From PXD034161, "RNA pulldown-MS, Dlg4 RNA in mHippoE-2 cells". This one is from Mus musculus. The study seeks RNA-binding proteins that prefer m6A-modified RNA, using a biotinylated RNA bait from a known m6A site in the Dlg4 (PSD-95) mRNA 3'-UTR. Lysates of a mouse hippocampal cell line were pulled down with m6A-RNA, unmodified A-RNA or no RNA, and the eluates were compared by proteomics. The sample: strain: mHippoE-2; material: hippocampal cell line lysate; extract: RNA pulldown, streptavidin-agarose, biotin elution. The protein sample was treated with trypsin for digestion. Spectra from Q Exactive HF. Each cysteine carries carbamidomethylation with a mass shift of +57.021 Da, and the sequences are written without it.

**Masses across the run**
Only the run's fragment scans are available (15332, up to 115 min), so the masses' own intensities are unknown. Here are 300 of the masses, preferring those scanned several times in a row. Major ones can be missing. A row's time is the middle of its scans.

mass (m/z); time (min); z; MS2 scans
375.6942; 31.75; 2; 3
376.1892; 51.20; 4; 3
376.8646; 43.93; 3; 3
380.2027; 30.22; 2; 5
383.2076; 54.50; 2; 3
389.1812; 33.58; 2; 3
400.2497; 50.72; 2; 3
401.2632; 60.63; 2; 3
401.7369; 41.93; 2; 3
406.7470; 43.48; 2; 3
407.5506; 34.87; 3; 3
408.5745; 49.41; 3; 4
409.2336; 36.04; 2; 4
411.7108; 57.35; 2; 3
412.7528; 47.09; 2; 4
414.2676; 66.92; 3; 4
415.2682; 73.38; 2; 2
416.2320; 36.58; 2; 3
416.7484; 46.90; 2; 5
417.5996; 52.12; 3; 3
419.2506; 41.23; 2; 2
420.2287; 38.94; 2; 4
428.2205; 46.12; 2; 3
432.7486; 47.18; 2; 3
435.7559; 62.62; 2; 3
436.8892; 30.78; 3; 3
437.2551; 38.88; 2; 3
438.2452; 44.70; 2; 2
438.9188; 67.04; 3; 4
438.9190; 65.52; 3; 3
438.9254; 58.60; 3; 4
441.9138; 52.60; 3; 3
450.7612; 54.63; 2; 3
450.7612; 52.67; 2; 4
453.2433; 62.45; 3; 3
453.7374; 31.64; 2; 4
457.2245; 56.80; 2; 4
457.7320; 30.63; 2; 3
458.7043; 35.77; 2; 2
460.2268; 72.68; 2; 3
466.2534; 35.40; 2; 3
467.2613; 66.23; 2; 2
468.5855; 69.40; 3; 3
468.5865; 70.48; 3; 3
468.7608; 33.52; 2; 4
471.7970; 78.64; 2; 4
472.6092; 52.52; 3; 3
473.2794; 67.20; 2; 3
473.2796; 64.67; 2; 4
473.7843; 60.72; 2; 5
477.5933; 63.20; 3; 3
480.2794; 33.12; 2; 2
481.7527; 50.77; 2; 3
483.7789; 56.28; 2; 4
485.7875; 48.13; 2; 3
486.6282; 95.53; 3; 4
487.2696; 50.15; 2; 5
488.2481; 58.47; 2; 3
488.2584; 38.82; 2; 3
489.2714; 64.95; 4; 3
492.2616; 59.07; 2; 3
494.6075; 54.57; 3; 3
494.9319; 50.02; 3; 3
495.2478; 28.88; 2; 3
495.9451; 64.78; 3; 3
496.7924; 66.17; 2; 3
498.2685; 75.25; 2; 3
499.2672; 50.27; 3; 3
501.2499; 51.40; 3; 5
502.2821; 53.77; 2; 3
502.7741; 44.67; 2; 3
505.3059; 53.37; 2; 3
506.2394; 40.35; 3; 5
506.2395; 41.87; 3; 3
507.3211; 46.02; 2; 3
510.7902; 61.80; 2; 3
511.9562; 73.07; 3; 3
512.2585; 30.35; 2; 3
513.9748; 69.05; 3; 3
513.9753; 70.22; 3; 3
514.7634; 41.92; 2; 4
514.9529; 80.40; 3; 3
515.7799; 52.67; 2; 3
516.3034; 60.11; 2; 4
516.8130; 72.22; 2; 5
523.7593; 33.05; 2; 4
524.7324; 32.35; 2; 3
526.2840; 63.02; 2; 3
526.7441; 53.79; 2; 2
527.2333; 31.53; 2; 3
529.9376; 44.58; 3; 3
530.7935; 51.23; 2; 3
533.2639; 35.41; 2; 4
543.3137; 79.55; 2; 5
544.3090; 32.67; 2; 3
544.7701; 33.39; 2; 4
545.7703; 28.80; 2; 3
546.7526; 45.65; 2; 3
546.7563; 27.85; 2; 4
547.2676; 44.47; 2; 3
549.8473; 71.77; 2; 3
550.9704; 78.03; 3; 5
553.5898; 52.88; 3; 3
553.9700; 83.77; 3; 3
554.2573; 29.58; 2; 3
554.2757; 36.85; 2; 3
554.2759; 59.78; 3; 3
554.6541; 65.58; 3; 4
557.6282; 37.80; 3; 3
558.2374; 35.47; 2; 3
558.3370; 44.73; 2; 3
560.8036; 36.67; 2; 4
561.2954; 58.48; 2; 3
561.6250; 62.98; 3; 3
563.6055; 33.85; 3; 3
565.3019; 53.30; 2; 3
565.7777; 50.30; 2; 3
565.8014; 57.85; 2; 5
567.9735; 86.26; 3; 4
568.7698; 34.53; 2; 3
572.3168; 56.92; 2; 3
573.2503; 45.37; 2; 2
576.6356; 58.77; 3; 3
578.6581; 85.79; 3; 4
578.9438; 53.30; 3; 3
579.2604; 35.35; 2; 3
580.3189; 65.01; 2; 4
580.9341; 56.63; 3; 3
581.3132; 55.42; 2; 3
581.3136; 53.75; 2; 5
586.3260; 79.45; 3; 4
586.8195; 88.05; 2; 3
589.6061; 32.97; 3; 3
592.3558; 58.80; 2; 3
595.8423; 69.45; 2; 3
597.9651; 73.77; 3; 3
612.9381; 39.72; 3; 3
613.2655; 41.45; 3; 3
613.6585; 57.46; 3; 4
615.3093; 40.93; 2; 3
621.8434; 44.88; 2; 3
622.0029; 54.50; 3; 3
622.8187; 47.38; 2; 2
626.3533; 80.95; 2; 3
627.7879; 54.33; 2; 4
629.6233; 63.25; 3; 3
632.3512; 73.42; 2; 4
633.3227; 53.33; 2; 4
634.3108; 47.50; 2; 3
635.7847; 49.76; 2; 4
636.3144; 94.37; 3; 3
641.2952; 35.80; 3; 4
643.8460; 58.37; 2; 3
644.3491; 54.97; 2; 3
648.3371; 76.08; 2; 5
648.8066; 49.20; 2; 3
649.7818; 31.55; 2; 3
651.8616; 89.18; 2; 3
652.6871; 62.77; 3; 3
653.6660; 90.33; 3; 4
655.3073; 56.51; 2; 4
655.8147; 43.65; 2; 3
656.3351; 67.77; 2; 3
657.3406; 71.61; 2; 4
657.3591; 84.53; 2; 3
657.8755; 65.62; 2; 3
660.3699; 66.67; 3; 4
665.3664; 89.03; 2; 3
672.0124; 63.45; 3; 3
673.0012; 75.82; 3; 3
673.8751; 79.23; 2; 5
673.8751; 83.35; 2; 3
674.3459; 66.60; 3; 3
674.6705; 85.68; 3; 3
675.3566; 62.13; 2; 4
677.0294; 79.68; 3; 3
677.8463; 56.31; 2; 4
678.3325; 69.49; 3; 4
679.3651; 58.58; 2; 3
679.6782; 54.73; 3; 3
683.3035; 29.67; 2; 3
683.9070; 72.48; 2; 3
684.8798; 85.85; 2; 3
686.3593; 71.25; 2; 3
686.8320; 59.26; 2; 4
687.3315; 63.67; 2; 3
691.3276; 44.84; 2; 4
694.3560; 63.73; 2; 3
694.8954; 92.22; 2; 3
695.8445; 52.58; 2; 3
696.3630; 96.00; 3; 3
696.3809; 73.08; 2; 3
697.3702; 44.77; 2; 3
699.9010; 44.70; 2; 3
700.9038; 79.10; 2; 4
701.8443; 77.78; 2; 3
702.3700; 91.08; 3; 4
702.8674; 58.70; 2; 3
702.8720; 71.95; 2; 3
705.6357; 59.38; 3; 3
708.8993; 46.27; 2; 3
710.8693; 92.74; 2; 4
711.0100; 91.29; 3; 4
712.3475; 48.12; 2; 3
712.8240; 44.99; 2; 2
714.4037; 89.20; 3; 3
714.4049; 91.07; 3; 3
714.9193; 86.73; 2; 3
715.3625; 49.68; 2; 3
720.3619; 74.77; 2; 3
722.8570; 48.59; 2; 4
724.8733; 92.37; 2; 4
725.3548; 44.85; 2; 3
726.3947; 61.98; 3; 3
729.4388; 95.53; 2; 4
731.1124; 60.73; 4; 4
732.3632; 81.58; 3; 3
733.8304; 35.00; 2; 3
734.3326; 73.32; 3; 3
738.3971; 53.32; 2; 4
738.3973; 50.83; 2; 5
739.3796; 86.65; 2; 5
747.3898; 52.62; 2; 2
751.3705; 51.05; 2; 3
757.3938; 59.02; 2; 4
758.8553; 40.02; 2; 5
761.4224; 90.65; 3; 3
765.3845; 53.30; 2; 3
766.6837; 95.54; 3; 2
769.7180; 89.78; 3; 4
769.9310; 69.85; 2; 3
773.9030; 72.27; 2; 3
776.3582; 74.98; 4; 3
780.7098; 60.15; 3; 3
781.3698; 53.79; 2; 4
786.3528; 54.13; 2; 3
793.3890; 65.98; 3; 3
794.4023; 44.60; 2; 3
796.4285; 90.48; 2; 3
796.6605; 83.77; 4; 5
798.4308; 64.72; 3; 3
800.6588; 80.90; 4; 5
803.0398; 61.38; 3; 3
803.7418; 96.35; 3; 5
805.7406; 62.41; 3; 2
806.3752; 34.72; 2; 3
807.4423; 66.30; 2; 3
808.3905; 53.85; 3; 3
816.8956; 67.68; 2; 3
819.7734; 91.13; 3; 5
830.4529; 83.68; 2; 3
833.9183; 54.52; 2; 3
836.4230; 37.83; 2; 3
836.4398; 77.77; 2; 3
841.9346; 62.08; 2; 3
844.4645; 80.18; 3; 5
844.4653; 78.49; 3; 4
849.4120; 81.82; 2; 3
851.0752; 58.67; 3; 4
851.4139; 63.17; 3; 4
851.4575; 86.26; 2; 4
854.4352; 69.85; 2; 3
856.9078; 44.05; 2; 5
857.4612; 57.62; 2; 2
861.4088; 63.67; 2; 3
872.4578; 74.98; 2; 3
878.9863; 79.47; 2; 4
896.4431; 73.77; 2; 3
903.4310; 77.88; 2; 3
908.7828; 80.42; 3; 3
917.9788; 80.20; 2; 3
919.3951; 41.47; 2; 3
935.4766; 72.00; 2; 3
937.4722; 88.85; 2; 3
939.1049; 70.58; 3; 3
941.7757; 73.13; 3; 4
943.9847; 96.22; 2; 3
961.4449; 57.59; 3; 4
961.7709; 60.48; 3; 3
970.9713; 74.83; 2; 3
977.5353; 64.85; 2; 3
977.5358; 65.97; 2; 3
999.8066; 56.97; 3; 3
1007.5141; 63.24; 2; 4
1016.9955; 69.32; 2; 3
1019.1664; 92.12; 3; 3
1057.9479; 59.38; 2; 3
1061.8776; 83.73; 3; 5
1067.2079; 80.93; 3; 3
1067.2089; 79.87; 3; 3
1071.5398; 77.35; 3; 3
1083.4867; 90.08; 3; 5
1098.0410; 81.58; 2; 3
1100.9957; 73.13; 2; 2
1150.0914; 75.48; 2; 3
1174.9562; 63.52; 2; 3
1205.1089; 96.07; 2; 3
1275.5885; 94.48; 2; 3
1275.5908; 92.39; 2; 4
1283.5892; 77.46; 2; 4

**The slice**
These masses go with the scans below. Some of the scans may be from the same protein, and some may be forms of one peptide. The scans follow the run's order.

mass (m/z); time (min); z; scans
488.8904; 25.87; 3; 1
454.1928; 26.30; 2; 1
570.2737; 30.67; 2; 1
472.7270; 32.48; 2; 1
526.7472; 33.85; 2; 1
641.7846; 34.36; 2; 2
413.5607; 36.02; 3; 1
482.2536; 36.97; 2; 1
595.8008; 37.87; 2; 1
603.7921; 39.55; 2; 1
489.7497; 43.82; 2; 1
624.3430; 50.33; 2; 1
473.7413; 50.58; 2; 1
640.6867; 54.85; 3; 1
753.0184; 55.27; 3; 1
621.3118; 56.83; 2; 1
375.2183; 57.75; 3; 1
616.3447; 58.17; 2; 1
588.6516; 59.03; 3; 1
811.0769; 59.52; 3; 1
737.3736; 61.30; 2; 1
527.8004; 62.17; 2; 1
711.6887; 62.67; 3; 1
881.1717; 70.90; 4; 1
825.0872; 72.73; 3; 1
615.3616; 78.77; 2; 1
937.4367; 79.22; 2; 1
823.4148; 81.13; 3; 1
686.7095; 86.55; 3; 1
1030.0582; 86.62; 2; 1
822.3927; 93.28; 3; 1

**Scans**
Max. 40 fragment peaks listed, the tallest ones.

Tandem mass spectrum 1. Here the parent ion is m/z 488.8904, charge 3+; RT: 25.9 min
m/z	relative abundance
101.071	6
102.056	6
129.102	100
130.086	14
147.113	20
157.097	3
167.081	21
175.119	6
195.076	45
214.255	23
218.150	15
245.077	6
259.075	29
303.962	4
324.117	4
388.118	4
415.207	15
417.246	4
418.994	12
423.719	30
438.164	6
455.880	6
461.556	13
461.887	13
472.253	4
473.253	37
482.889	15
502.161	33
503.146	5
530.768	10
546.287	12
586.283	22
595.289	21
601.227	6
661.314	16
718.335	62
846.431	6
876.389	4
What each peak is: 147.113 [y1], 218.150 [y2], 417.246 [y4], 546.287 [y5], 661.314 [y6], 718.335 [y7], 846.431 [y8], 423.719 [y8^2], 473.253 [y9^2], 530.768 [y10^2], 595.289 [y11^2], 129.102 [y1-H2O], 130.086 [y1-NH3], 415.207 [y8-NH3^2], 586.283 [y11-H2O^2], 259.075 [b2-NH3], 388.118 [b3-NH3], 502.161 [b4-H2O], 503.146 [b4-NH3], 601.227 [b5-H2O], 101.071 [a1], 482.889 [p-H2O^3], 245.077 [int. ED], 102.056 [imm(E)]
Rank 1: QM[+15.9949]EDVKGDEAQAK, very high, 99%

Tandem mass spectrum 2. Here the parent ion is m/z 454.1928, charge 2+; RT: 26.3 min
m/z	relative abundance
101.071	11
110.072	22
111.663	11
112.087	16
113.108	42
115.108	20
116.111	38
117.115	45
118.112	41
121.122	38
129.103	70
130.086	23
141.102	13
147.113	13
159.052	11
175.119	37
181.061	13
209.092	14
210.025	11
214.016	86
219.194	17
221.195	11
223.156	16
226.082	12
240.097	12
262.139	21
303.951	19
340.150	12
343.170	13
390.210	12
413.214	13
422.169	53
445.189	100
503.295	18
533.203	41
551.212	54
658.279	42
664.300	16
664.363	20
What each peak is: 147.113 [y1], 262.139 [y2], 422.169 [y3], 551.212 [y4], 664.300 [y5], 129.103 [y1-H2O], 130.086 [y1-NH3], 533.203 [y4-H2O], 226.082 [b2-H2O], 340.150 [b3-NH3], 101.071 [a1], 445.189 [p-H2O^2]
Rank 1: QDLECDK, very high, 99%

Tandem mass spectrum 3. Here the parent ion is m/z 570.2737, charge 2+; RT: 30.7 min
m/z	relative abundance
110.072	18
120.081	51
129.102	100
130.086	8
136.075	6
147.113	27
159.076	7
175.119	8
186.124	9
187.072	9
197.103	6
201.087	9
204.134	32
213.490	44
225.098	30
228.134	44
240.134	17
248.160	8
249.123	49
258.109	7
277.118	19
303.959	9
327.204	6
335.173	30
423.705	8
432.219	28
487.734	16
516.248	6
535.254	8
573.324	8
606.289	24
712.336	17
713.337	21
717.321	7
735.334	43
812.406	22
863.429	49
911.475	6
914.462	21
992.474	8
What each peak is: 147.113 [y1], 204.134 [y2], 335.173 [y3], 535.254 [y5], 606.289 [y6], 735.334 [y7], 863.429 [y8], 432.219 [y8^2], 992.474 [y9], 277.118 [b2], 129.102 [y1-H2O], 130.086 [y1-NH3], 186.124 [y2-H2O], 717.321 [y7-H2O], 423.705 [y8-NH3^2], 487.734 [y9-H2O^2], 516.248 [b4-H2O], 249.123 [a2], 201.087 [int. EA], 120.081 [imm(F)]
Rank 1: FEKEAAEMGK, very high, 99%

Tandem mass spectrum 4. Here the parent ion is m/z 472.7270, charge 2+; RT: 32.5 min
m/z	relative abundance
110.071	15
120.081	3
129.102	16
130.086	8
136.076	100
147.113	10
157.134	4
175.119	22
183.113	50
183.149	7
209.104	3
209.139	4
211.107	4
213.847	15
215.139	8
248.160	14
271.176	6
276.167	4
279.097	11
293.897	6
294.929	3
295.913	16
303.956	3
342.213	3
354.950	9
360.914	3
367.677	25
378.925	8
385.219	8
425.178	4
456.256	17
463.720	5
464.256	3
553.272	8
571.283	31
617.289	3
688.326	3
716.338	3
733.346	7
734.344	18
What each peak is: 147.113 [y1], 248.160 [y2], 385.219 [y3], 456.256 [y4], 571.283 [y5], 734.344 [y6], 367.677 [y6^2], 211.107 [b2], 129.102 [y1-H2O], 130.086 [y1-NH3], 553.272 [y5-H2O], 716.338 [y6-H2O], 183.113 [a2], 463.720 [p-H2O^2], 209.104 [int. AH], 279.097 [int. YD], 425.178 [int. DAHT], 110.071 [imm(H)], 136.076 [imm(Y)]
Rank 1: [-17.0265]-QVYDAHTK, very high, 99%

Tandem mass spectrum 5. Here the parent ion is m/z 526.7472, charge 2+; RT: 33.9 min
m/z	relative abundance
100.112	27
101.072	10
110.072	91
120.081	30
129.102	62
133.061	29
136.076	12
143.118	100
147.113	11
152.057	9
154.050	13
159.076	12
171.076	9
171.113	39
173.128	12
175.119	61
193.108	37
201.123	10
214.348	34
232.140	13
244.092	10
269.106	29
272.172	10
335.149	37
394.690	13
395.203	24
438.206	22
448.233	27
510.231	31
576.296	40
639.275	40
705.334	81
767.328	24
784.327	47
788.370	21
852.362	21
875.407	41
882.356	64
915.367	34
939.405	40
What each peak is: 175.119 [y1], 335.149 [y2], 448.233 [y3], 576.296 [y4], 705.334 [y5], 852.362 [y6], 939.405 [y7], 201.123 [b2], 788.370 [y6-CH4SO], 875.407 [y7-CH4SO], 173.128 [a2], 101.072 [imm(Q)]
Rank 1: LSM[+15.9949]EQICR, very high, 99%

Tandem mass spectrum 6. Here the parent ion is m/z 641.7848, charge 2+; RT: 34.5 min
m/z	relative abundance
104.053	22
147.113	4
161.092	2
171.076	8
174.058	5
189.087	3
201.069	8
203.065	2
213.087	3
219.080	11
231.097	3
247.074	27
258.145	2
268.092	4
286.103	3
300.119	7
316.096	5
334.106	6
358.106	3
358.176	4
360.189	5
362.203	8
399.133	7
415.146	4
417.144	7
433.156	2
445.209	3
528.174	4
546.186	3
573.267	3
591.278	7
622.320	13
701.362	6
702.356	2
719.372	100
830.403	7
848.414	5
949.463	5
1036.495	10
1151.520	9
What each peak is: 147.113 [y1], 362.203 [y3], 622.320 [y5], 719.372 [y6], 360.189 [y6^2], 848.414 [y7], 949.463 [y8], 1036.495 [y9], 1151.520 [y10], 247.074 [b2], 334.106 [b3], 258.145 [y2-NH3], 701.362 [y6-H2O], 830.403 [y7-H2O], 316.096 [b3-H2O], 417.144 [b4-H2O], 546.186 [b5-H2O], 219.080 [a2], 161.092 [int. ST-CO], 171.076 [int. ST-H2O], 189.087 [int. ST], 203.065 [int. DS], 213.087 [int. TE-H2O], 231.097 [int. TE], 358.176 [int. PPY], 433.156 [int. DSTE], 445.209 [int. PPYS], 573.267 [int. PPYSQ], 104.053 [imm(M)]
Rank 1: MDSTEPPYSQK, very high, 99%

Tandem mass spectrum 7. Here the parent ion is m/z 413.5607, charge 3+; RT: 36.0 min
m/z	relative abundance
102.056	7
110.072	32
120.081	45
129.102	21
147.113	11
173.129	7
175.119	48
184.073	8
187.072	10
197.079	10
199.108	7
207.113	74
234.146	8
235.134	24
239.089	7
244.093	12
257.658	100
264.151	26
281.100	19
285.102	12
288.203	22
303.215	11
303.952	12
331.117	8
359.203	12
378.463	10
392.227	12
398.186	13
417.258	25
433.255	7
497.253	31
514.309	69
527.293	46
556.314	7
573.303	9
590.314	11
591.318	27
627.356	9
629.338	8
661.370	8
What each peak is: 175.119 [y1], 303.215 [y2], 417.258 [y3], 514.309 [y4], 257.658 [y4^2], 629.338 [y5], 285.102 [b2], 398.186 [b3], 497.253 [b4], 433.255 [b4-CH4SO], 661.370 [b6-CH4SO], 392.227 [p-CH4SO^3], 110.072 [imm(H)]
Rank 1: HM[+15.9949]LVLDPNKR, very high, 99%

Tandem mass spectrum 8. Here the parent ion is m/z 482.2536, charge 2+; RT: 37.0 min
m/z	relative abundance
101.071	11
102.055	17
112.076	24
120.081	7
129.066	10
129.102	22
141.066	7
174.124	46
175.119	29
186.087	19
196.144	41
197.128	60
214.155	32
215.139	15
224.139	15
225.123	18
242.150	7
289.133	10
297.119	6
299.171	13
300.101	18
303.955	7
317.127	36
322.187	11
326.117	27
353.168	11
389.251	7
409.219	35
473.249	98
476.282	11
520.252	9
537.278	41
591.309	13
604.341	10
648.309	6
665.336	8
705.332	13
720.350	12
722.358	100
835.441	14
What each peak is: 175.119 [y1], 322.187 [y2], 409.219 [y3], 537.278 [y4], 665.336 [y5], 722.358 [y6], 835.441 [y7], 242.150 [b2], 299.171 [b3], 520.252 [y4-NH3], 648.309 [y5-NH3], 705.332 [y6-NH3], 353.168 [y6-NH3^2], 224.139 [b2-H2O], 225.123 [b2-NH3], 101.071 [a1], 214.155 [a2], 473.249 [p-H2O^2], 186.087 [int. GQ], 120.081 [imm(F)]
Rank 1: QLGQQSFR, very high, 99%

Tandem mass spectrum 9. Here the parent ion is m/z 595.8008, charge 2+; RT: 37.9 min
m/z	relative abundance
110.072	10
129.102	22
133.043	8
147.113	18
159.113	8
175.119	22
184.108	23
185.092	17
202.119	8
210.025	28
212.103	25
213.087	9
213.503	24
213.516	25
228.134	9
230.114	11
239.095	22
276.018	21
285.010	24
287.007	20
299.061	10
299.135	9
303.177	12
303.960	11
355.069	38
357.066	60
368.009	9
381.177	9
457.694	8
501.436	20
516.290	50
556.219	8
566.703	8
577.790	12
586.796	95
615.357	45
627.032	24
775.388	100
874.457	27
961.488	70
What each peak is: 175.119 [y1], 303.177 [y2], 516.290 [y4], 615.357 [y5], 775.388 [y6], 874.457 [y7], 961.488 [y8], 230.114 [b2], 212.103 [b2-H2O], 213.087 [b2-NH3], 299.135 [b3-H2O], 202.119 [a2], 586.796 [p-H2O^2], 228.134 [int. VQ], 133.043 [imm(C(cam))]
Rank 1: QTSVCVNVQR, very high, 99%

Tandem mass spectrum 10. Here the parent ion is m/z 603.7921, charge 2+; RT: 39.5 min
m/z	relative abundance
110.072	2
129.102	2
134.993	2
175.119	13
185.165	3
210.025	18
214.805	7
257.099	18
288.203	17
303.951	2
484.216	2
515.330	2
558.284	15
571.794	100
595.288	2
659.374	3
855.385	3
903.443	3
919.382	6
What each peak is: 175.119 [y1], 288.203 [y2], 659.374 [y5], 903.443 [y7], 919.382 [b7], 484.216 [b4-CH4SO], 855.385 [b7-CH4SO], 571.794 [p-CH4SO^2]
Rank 1: M[+15.9949]REDLEELR, very high, 99%

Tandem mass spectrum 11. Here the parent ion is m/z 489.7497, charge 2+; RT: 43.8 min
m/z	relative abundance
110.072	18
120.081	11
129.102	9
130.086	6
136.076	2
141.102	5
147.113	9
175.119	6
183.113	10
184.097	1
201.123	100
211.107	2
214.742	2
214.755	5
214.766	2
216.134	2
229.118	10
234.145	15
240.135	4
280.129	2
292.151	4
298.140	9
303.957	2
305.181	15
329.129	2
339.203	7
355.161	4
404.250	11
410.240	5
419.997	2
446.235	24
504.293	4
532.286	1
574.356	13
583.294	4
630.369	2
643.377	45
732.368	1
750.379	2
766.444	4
What each peak is: none
Rank 1: no reliable match

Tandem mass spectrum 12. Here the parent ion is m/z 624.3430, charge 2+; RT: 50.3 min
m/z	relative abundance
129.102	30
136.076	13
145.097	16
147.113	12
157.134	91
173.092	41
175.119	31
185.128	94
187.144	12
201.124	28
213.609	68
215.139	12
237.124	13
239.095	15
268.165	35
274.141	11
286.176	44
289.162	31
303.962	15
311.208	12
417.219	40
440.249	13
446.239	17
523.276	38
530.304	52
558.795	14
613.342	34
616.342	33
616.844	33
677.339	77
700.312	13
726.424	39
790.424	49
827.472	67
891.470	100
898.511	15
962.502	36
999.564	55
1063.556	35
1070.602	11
What each peak is: 175.119 [y1], 289.162 [y2], 417.219 [y3], 530.304 [y4], 677.339 [y5], 790.424 [y6], 891.470 [y7], 446.239 [y7^2], 962.502 [y8], 1063.556 [y9], 185.128 [b2], 286.176 [b3], 613.342 [y5-CH4SO], 726.424 [y6-CH4SO], 827.472 [y7-CH4SO], 898.511 [y8-CH4SO], 999.564 [y9-CH4SO], 523.276 [y9-H2O^2], 558.795 [y10-H2O^2], 268.165 [b3-H2O], 440.249 [b5-H2O], 157.134 [a2], 145.097 [int. AT-CO], 173.092 [int. AT], 187.144 [int. TL-CO], 215.139 [int. TL], 274.141 [int. TAT]
Rank 1: IATATLM[+15.9949]LQNR, very high, 99%

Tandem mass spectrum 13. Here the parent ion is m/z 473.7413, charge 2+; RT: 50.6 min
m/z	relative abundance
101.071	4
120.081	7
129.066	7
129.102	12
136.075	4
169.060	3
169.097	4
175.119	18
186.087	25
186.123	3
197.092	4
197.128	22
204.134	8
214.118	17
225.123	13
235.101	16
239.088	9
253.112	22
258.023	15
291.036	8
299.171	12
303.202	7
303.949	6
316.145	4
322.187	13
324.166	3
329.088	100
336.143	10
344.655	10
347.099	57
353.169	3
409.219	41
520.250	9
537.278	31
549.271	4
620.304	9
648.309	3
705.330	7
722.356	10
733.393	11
Relative to scan 8, the neutral mass is about 17.02 Da lighter. Recurring here: scan 8's y1, y2, y3, y4 and y6. Shifted by that mass: scan 8's b2 to 225.123.
What each peak is: 175.119 [y1], 322.187 [y2], 409.219 [y3], 537.278 [y4], 722.356 [y6], 225.123 [b2], 648.309 [y5-NH3], 324.166 [y5-H2O^2], 705.330 [y6-NH3], 353.169 [y6-NH3^2], 520.250 [b5-H2O], 197.128 [a2], 299.171 [int. LGQ], 101.071 [imm(Q)], 120.081 [imm(F)]
Rank 1: [-17.0265]-QLGQQSFR, very high, 99%
Another precursor seems to contribute: VNLAMDVGK [z=2] - 204.134 [y2], 214.118 [b2], 303.202 [y3], 549.271 [y5], 620.304 [y6], 733.393 [y7]

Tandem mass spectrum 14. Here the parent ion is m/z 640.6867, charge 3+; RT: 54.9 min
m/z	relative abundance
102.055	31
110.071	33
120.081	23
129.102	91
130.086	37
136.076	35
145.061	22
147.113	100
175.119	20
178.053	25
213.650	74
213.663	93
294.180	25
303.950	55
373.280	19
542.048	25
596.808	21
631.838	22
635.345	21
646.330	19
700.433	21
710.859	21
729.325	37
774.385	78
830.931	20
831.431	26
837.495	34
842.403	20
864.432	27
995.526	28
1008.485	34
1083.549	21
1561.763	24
What each peak is: 147.113 [y1], 373.280 [y3], 700.433 [y6], 837.495 [y7], 729.325 [b8], 842.403 [b9], 1083.549 [b11], 646.330 [b13^2], 774.385 [b15^2], 830.931 [b16^2], 129.102 [y1-H2O], 130.086 [y1-NH3], 110.071 [imm(H)], 831.431 [b16^2 isotope]
Rank 1: RASDGGANIQLHAQQLLK, high, 90%

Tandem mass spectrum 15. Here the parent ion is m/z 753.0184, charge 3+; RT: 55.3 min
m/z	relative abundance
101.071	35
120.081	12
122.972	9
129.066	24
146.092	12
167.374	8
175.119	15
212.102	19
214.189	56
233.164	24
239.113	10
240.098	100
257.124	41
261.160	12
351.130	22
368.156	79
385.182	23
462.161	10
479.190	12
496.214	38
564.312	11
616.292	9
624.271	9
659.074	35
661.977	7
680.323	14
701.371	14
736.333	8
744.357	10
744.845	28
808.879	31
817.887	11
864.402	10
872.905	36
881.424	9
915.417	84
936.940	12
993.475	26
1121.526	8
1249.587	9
What each peak is: 175.119 [y1], 564.312 [y4], 701.371 [y5], 993.475 [y7], 1121.526 [y8], 1249.587 [y9], 881.424 [y13^2], 240.098 [b2], 368.156 [b3], 496.214 [b4], 624.271 [b5], 616.292 [y9-H2O^2], 680.323 [y10-H2O^2], 744.357 [y11-H2O^2], 744.845 [y11-NH3^2], 808.879 [y12-NH3^2], 872.905 [y13-NH3^2], 936.940 [y14-NH3^2], 351.130 [b3-NH3], 479.190 [b4-NH3], 212.102 [a2], 233.164 [int. LF-CO], 257.124 [int. QQ], 261.160 [int. LF], 385.182 [int. QQQ], 101.071 [imm(Q)], 120.081 [imm(F)]
Rank 1: [-17.0265]-QQQQQQQQQQEYHELFR, very high, 99%

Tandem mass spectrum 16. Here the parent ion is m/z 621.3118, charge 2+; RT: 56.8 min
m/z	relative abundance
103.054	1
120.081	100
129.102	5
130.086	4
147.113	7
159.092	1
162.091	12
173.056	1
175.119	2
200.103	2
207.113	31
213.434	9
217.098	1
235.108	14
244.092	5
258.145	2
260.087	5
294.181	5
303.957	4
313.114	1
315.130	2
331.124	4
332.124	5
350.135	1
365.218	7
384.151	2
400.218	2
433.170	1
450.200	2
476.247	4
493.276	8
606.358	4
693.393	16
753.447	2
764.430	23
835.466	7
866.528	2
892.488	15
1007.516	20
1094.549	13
What each peak is: 147.113 [y1], 294.181 [y2], 365.218 [y3], 493.276 [y4], 606.358 [y5], 693.393 [y6], 764.430 [y7], 835.466 [y8], 892.488 [y9], 1007.516 [y10], 1094.549 [y11], 235.108 [b2], 350.135 [b3], 129.102 [y1-H2O], 130.086 [y1-NH3], 476.247 [y4-NH3], 217.098 [b2-H2O], 332.124 [b3-H2O], 207.113 [a2], 173.056 [int. DG], 200.103 [int. QA], 244.092 [int. DGA], 260.087 [int. SDG], 315.130 [int. DGAA], 331.124 [int. SDGA], 400.218 [int. ASIQ], 120.081 [imm(F)]
Rank 1: FSDGAASIQAFK, very high, 99%

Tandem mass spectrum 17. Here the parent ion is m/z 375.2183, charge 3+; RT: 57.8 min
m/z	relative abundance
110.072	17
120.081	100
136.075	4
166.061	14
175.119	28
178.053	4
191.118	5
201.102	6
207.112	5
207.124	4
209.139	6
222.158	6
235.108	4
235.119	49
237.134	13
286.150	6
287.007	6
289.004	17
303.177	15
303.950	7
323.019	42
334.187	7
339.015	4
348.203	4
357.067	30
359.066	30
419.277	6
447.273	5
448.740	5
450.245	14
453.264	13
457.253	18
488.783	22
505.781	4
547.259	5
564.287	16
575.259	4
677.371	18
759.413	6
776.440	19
What each peak is: 175.119 [y1], 303.177 [y2], 450.245 [y3], 564.287 [y4], 677.371 [y5], 776.440 [y6], 457.253 [y7^2], 505.781 [y8^2], 348.203 [b3], 447.273 [b4], 286.150 [y2-NH3], 547.259 [y4-NH3], 759.413 [y6-NH3], 448.740 [y7-NH3^2], 419.277 [a4], 207.124 [int. PH-CO], 209.139 [int. HV-CO], 235.119 [int. PH], 237.134 [int. HV], 334.187 [int. PHV], 110.072 [imm(H)], 120.081 [imm(F)]
Rank 1: LPHVLNFQR, very high, 99%

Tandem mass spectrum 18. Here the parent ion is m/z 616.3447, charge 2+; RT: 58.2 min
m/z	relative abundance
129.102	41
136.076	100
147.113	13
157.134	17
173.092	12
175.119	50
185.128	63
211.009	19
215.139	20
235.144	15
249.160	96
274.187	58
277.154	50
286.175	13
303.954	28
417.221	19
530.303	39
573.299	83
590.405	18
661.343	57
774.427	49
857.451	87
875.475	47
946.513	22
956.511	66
Compared with scan 12, the neutral mass is about 16.00 Da lighter. Shared peaks include scan 12's b2, b3, y1, y3 and y4. Moved by the same mass: scan 12's y5 to 661.343, y6 to 774.427, y7 to 875.475, y8 to 946.513.
What each peak is: 175.119 [y1], 417.221 [y3], 530.303 [y4], 661.343 [y5], 774.427 [y6], 875.475 [y7], 946.513 [y8], 185.128 [b2], 286.175 [b3], 157.134 [a2], 173.092 [int. AT], 215.139 [int. TL]
Rank 1: IATATLMLQNR, very high, 99%

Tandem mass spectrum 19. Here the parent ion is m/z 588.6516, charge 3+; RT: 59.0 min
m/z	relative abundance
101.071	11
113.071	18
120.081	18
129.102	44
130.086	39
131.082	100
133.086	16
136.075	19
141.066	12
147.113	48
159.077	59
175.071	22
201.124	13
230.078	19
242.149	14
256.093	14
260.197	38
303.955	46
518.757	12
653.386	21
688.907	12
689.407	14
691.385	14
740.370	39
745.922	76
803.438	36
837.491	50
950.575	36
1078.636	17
What each peak is: 147.113 [y1], 260.197 [y2], 837.491 [y7], 950.575 [y8], 1078.636 [y9], 653.386 [y11^2], 688.907 [y12^2], 745.922 [y14^2], 803.438 [y15^2], 159.077 [b2], 129.102 [y1-H2O], 130.086 [y1-NH3], 141.066 [b2-H2O], 256.093 [b3-H2O], 131.082 [a2], 230.078 [int. DGG], 242.149 [int. IQ], 101.071 [imm(Q)], 689.407 [y12^2 isotope]
Rank 1: ASDGGANIQLHAQQLLK, very high, 99%

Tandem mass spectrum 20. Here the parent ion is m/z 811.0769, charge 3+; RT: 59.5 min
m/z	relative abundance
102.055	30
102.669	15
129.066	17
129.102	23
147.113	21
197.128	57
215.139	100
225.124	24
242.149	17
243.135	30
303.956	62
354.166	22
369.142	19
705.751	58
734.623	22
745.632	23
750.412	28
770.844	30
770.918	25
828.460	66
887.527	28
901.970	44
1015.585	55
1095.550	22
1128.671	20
What each peak is: 147.113 [y1], 887.527 [y8], 1015.585 [y9], 1128.671 [y10], 750.412 [y13^2], 828.460 [y15^2], 901.970 [y16^2], 243.135 [b2], 129.102 [y1-H2O], 225.124 [b2-H2O], 354.166 [b3-H2O], 102.055 [a1], 215.139 [a2], 242.149 [int. QL]
Rank 1: ELEEQM[+15.9949]GVNEQLQGQLNSLKK, high, 90%

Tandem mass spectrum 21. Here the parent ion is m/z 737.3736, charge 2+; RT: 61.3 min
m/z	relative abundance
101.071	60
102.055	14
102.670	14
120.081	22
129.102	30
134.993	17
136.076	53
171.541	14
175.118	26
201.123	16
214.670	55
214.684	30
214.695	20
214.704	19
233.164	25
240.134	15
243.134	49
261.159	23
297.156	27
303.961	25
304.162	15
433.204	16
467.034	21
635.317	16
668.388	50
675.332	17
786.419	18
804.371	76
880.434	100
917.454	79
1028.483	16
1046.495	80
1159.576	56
What each peak is: 175.118 [y1], 304.162 [y2], 433.204 [y3], 675.332 [y5], 804.371 [y6], 917.454 [y7], 1046.495 [y8], 1159.576 [y9], 1028.483 [y8-H2O], 635.317 [y10-H2O^2], 297.156 [b3-H2O], 101.071 [imm(Q)], 102.055 [imm(E)]
Rank 1: VSQLEIELEEER, very high, 99%

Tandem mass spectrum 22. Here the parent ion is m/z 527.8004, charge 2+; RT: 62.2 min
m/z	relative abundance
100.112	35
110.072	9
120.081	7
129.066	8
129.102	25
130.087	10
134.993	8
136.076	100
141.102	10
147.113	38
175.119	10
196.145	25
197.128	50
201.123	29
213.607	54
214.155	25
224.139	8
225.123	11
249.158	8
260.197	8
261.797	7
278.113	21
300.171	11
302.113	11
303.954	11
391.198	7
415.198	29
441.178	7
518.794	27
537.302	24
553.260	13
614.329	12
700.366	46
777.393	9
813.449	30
What each peak is: 147.113 [y1], 260.197 [y2], 537.302 [y4], 700.366 [y5], 813.449 [y6], 129.102 [y1-H2O], 130.087 [y1-NH3], 224.139 [b2-H2O], 225.123 [b2-NH3], 614.329 [b5-H2O], 777.393 [b6-H2O], 214.155 [a2], 518.794 [p-H2O^2], 278.113 [int. YN], 391.198 [int. LYN], 441.178 [int. YNY], 136.076 [imm(Y)]
Rank 1: QILYNYLK, very high, 99%

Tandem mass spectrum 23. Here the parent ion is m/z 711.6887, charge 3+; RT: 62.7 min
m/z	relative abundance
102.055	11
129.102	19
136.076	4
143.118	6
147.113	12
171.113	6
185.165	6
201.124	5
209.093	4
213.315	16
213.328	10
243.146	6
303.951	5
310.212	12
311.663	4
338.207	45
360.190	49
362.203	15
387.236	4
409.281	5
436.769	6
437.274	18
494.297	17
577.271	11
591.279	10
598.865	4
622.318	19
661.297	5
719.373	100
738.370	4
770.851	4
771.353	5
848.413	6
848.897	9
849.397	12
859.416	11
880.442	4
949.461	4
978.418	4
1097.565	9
Against scan 6, this peptide measures about 850.49 Da heavier. The peaks in common include scan 6's y1, y3, y5, y6, y6^2, y7 and y8. Shifted by that mass: that scan's b2 to 1097.565 (b10 here).
What each peak is: 147.113 [y1], 362.203 [y3], 622.318 [y5], 311.663 [y5^2], 719.373 [y6], 360.190 [y6^2], 848.413 [y7], 949.461 [y8], 770.851 [y13^2], 848.897 [y15^2], 338.207 [b3], 437.274 [b4], 494.297 [b5], 1097.565 [b10], 129.102 [y1-H2O], 310.212 [a3], 409.281 [a4], 243.146 [int. NK], 102.055 [imm(E)], 136.076 [imm(Y)], 771.353 [y13^2 isotope], 849.397 [y15^2 isotope]
Rank 1: [-17.0265]-QLIVGVNKM[+15.9949]DSTEPPYSQK, very high, 99%

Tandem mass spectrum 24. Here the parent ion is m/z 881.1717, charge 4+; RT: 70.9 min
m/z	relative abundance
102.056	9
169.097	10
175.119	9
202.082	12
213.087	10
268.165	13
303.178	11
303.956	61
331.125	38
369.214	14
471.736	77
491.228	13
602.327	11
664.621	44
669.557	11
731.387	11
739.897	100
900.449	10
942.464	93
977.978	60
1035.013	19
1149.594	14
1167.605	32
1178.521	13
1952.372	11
What each peak is: 175.119 [y1], 303.178 [y2], 602.327 [y5], 942.464 [y8], 471.736 [y8^2], 900.449 [b9], 1167.605 [b12], 1149.594 [b12-H2O], 268.165 [int. PAV], 369.214 [int. TPAV], 102.056 [imm(E)]
Rank 1: GPSPLVTM[+15.9949]TPAVPAVTPVDEESSDGEPDQEAVQR, low, 60%

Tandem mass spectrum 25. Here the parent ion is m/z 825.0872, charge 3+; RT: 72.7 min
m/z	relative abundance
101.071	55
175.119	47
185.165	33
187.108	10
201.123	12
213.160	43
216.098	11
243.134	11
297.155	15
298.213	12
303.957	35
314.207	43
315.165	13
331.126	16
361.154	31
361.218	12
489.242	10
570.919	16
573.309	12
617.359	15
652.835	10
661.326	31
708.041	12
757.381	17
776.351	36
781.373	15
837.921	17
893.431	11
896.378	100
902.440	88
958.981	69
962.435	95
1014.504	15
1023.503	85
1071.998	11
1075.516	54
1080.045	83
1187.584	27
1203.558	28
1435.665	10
What each peak is: 175.119 [y1], 617.359 [y5], 781.373 [y13^2], 837.921 [y14^2], 902.440 [y15^2], 958.981 [y16^2], 1023.503 [y17^2], 1080.045 [y18^2], 1187.584 [y20^2], 187.108 [b2], 315.165 [b3], 893.431 [y15-H2O^2], 1014.504 [y17-H2O^2], 297.155 [b3-H2O], 201.123 [int. LS], 216.098 [int. SQ], 243.134 [int. LE], 101.071 [imm(Q)]
Rank 1: VSQLEIELEEERTNADLLSER, very high, 99%
Another precursor seems to contribute: LVTMQIWDTAGQER [z=2] - 213.160 [b2], 314.207 [b3], 489.242 [y4], 573.309 [b5], 661.326 [y6], 776.351 [y7], 962.435 [y8], 1075.516 [y9], 1435.665 [y12]

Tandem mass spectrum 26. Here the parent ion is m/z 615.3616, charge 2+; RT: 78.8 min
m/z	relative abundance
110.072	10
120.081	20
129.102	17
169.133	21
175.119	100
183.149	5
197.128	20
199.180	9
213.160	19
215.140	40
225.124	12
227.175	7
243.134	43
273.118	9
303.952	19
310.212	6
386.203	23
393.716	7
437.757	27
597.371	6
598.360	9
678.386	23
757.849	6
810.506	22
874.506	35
What each peak is: none
Rank 1: no confident match

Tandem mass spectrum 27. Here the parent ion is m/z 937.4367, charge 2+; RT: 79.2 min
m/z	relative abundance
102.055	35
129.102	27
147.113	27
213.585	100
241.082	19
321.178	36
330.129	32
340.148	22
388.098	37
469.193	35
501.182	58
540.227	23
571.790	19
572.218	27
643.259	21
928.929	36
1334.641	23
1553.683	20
What each peak is: 147.113 [y1], 321.178 [y3], 1334.641 [y11], 340.148 [b3], 469.193 [b4], 540.227 [b5], 1553.683 [b13], 129.102 [y1-H2O], 928.929 [p-NH3^2], 330.129 [int. EEA], 102.055 [imm(E)]
Rank 1: [-17.0265]-QVEEAEEEIDRLESSK, high, 90%

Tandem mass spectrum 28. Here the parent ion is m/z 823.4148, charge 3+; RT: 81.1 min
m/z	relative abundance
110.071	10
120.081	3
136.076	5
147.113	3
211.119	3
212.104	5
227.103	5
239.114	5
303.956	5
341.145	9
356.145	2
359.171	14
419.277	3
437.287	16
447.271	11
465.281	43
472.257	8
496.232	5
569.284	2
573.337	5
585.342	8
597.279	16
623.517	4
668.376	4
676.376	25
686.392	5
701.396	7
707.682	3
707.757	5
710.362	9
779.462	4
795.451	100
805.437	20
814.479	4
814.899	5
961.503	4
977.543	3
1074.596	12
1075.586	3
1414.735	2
What each peak is: 573.337 [y5], 701.396 [y6], 814.479 [y7], 977.543 [y8], 1074.596 [y9], 1414.735 [y12], 136.076 [imm(Y)]
Rank 1: ENTPEELQLPENPYLQTSPLR, high, 90%

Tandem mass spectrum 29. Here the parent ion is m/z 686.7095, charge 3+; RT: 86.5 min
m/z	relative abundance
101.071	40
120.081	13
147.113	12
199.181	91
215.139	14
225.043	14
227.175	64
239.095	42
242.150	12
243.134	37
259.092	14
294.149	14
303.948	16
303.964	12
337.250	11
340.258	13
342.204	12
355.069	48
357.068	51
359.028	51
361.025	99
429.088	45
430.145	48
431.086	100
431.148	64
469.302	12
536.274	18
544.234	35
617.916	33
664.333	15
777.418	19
What each peak is: 147.113 [y1], 294.149 [y2], 536.274 [y4], 664.333 [y5], 777.418 [y6], 227.175 [b2], 340.258 [b3], 469.302 [b4], 199.181 [a2], 342.204 [int. LEV], 101.071 [imm(Q)]
Rank 1: LILEVSELQQQLQLEM[+15.9949]K, very high, 99%

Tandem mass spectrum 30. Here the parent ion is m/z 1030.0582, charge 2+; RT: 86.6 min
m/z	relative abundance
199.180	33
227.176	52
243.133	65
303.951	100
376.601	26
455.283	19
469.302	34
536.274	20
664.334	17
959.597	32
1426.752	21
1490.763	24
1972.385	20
What each peak is: 536.274 [y4], 664.334 [y5], 1490.763 [y12], 227.176 [b2], 469.302 [b4], 1426.752 [y12-CH4SO], 199.180 [a2], 455.283 [int. ILEV]
Rank 1: LILEVSELQQQLQLEM[+15.9949]K as its M+1 isotope, high, 90%

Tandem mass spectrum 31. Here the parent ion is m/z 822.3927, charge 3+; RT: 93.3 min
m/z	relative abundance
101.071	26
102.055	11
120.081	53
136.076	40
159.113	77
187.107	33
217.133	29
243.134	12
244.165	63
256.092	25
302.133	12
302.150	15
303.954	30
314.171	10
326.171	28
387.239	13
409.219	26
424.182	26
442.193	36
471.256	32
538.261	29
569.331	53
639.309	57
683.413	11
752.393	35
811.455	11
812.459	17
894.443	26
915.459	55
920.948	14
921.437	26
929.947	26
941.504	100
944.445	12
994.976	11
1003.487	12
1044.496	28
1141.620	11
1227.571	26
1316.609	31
What each peak is: 409.219 [y3], 538.261 [y4], 639.309 [y5], 752.393 [y6], 915.459 [y7], 1044.496 [y8], 1316.609 [y11], 929.947 [y16^2], 1003.487 [y17^2], 187.107 [b2], 302.133 [b3], 920.948 [y16-H2O^2], 921.437 [y16-NH3^2], 994.976 [y17-NH3^2], 442.193 [b5-H2O], 159.113 [a2], 302.150 [int. PFG], 101.071 [imm(Q)], 102.055 [imm(E)], 120.081 [imm(F)], 136.076 [imm(Y)]
Rank 1: SVDSAFPFGLQGNTEYLTEFSR, very high, 99%
Another precursor seems to contribute: IREYFGQFGEIEAIELPIDPK [z=3] - 244.165 [y2], 569.331 [y5], 811.455 [y7], 894.443 [b7], 1227.571 [b10]

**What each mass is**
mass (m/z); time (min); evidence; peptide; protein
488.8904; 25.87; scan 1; QM[+15.9949]EDVKGDEAQAK; Cgnl1
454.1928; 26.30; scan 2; QDLECDK; Cgnl1 (or a close relative)
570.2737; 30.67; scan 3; FEKEAAEMGK; Eef1a1 (or a close relative)
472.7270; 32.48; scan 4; [-17.0265]-QVYDAHTK; Cav1
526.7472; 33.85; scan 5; LSM[+15.9949]EQICR; Sik3
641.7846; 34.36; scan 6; MDSTEPPYSQK; Eef1a1
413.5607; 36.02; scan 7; HM[+15.9949]LVLDPNKR; Sik3
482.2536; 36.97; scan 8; QLGQQSFR; Sik3
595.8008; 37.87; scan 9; QTSVCVNVQR; Cgnl1
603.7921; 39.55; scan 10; M[+15.9949]REDLEELR; Cgnl1
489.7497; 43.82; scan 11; unassigned; -
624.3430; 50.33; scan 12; IATATLM[+15.9949]LQNR; Cgnl1
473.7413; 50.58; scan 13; [-17.0265]-QLGQQSFR; Sik3
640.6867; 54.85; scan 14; RASDGGANIQLHAQQLLK; Sik3
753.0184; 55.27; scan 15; [-17.0265]-QQQQQQQQQQEYHELFR; Sik3
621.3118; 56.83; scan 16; FSDGAASIQAFK; Sik3
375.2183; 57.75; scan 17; LPHVLNFQR; Cgnl1
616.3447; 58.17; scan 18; IATATLMLQNR; Cgnl1
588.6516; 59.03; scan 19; ASDGGANIQLHAQQLLK; Sik3
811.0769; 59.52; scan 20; ELEEQM[+15.9949]GVNEQLQGQLNSLKK; Cgnl1
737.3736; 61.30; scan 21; VSQLEIELEEER; Cgnl1
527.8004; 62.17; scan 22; QILYNYLK; Cgnl1
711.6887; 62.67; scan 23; [-17.0265]-QLIVGVNKM[+15.9949]DSTEPPYSQK; Eef1a1
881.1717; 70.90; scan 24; GPSPLVTM[+15.9949]TPAVPAVTPVDEESSDGEPDQEAVQR (uncertain); Sik3, if the peptide is right
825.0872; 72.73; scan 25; VSQLEIELEEERTNADLLSER; Cgnl1
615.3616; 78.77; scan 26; unassigned; -
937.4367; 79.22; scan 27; [-17.0265]-QVEEAEEEIDRLESSK; Cgnl1
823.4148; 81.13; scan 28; ENTPEELQLPENPYLQTSPLR; Cgnl1
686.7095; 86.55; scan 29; LILEVSELQQQLQLEM[+15.9949]K; Cgnl1
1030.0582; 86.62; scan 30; LILEVSELQQQLQLEM[+15.9949]K as its M+1 isotope; Cgnl1
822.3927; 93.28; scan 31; SVDSAFPFGLQGNTEYLTEFSR; Cgnl1

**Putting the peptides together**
- Scans 1, 2, 9, 10, 12, 17, 18, 20, 21, 22, 25, 27, 28, 29, 30 and 31: 14 peptides of Cingulin-like protein 1 (Cgnl1, Q6AW69). These scans cover residues 96-116, 140-148, 231-240, 389-410, 495-505, 553-560, 615-631, 643-651, 847-859, 1066-1086, 1109-1115, 1210-1225 and 1231-1251 of its 1297 residues. 1 of the peptides could also come from a close relative.
- Scans 3, 6 and 23: 3 peptides of Elongation factor 1-alpha 1 (Eef1a1, P10126). These scans cover residues 42-51 and 147-165 of its 462 residues. 1 of the peptides could also come from a close relative.
- Scans 5, 7, 8, 13, 14, 15, 16 and 19: 7 peptides of Serine/threonine-protein kinase SIK3 (Sik3, Q6P4S6). These scans cover residues 296-313, 549-566, 630-637, 673-684 and 1052-1068 of its 1369 residues. Scan 24 may belong here too.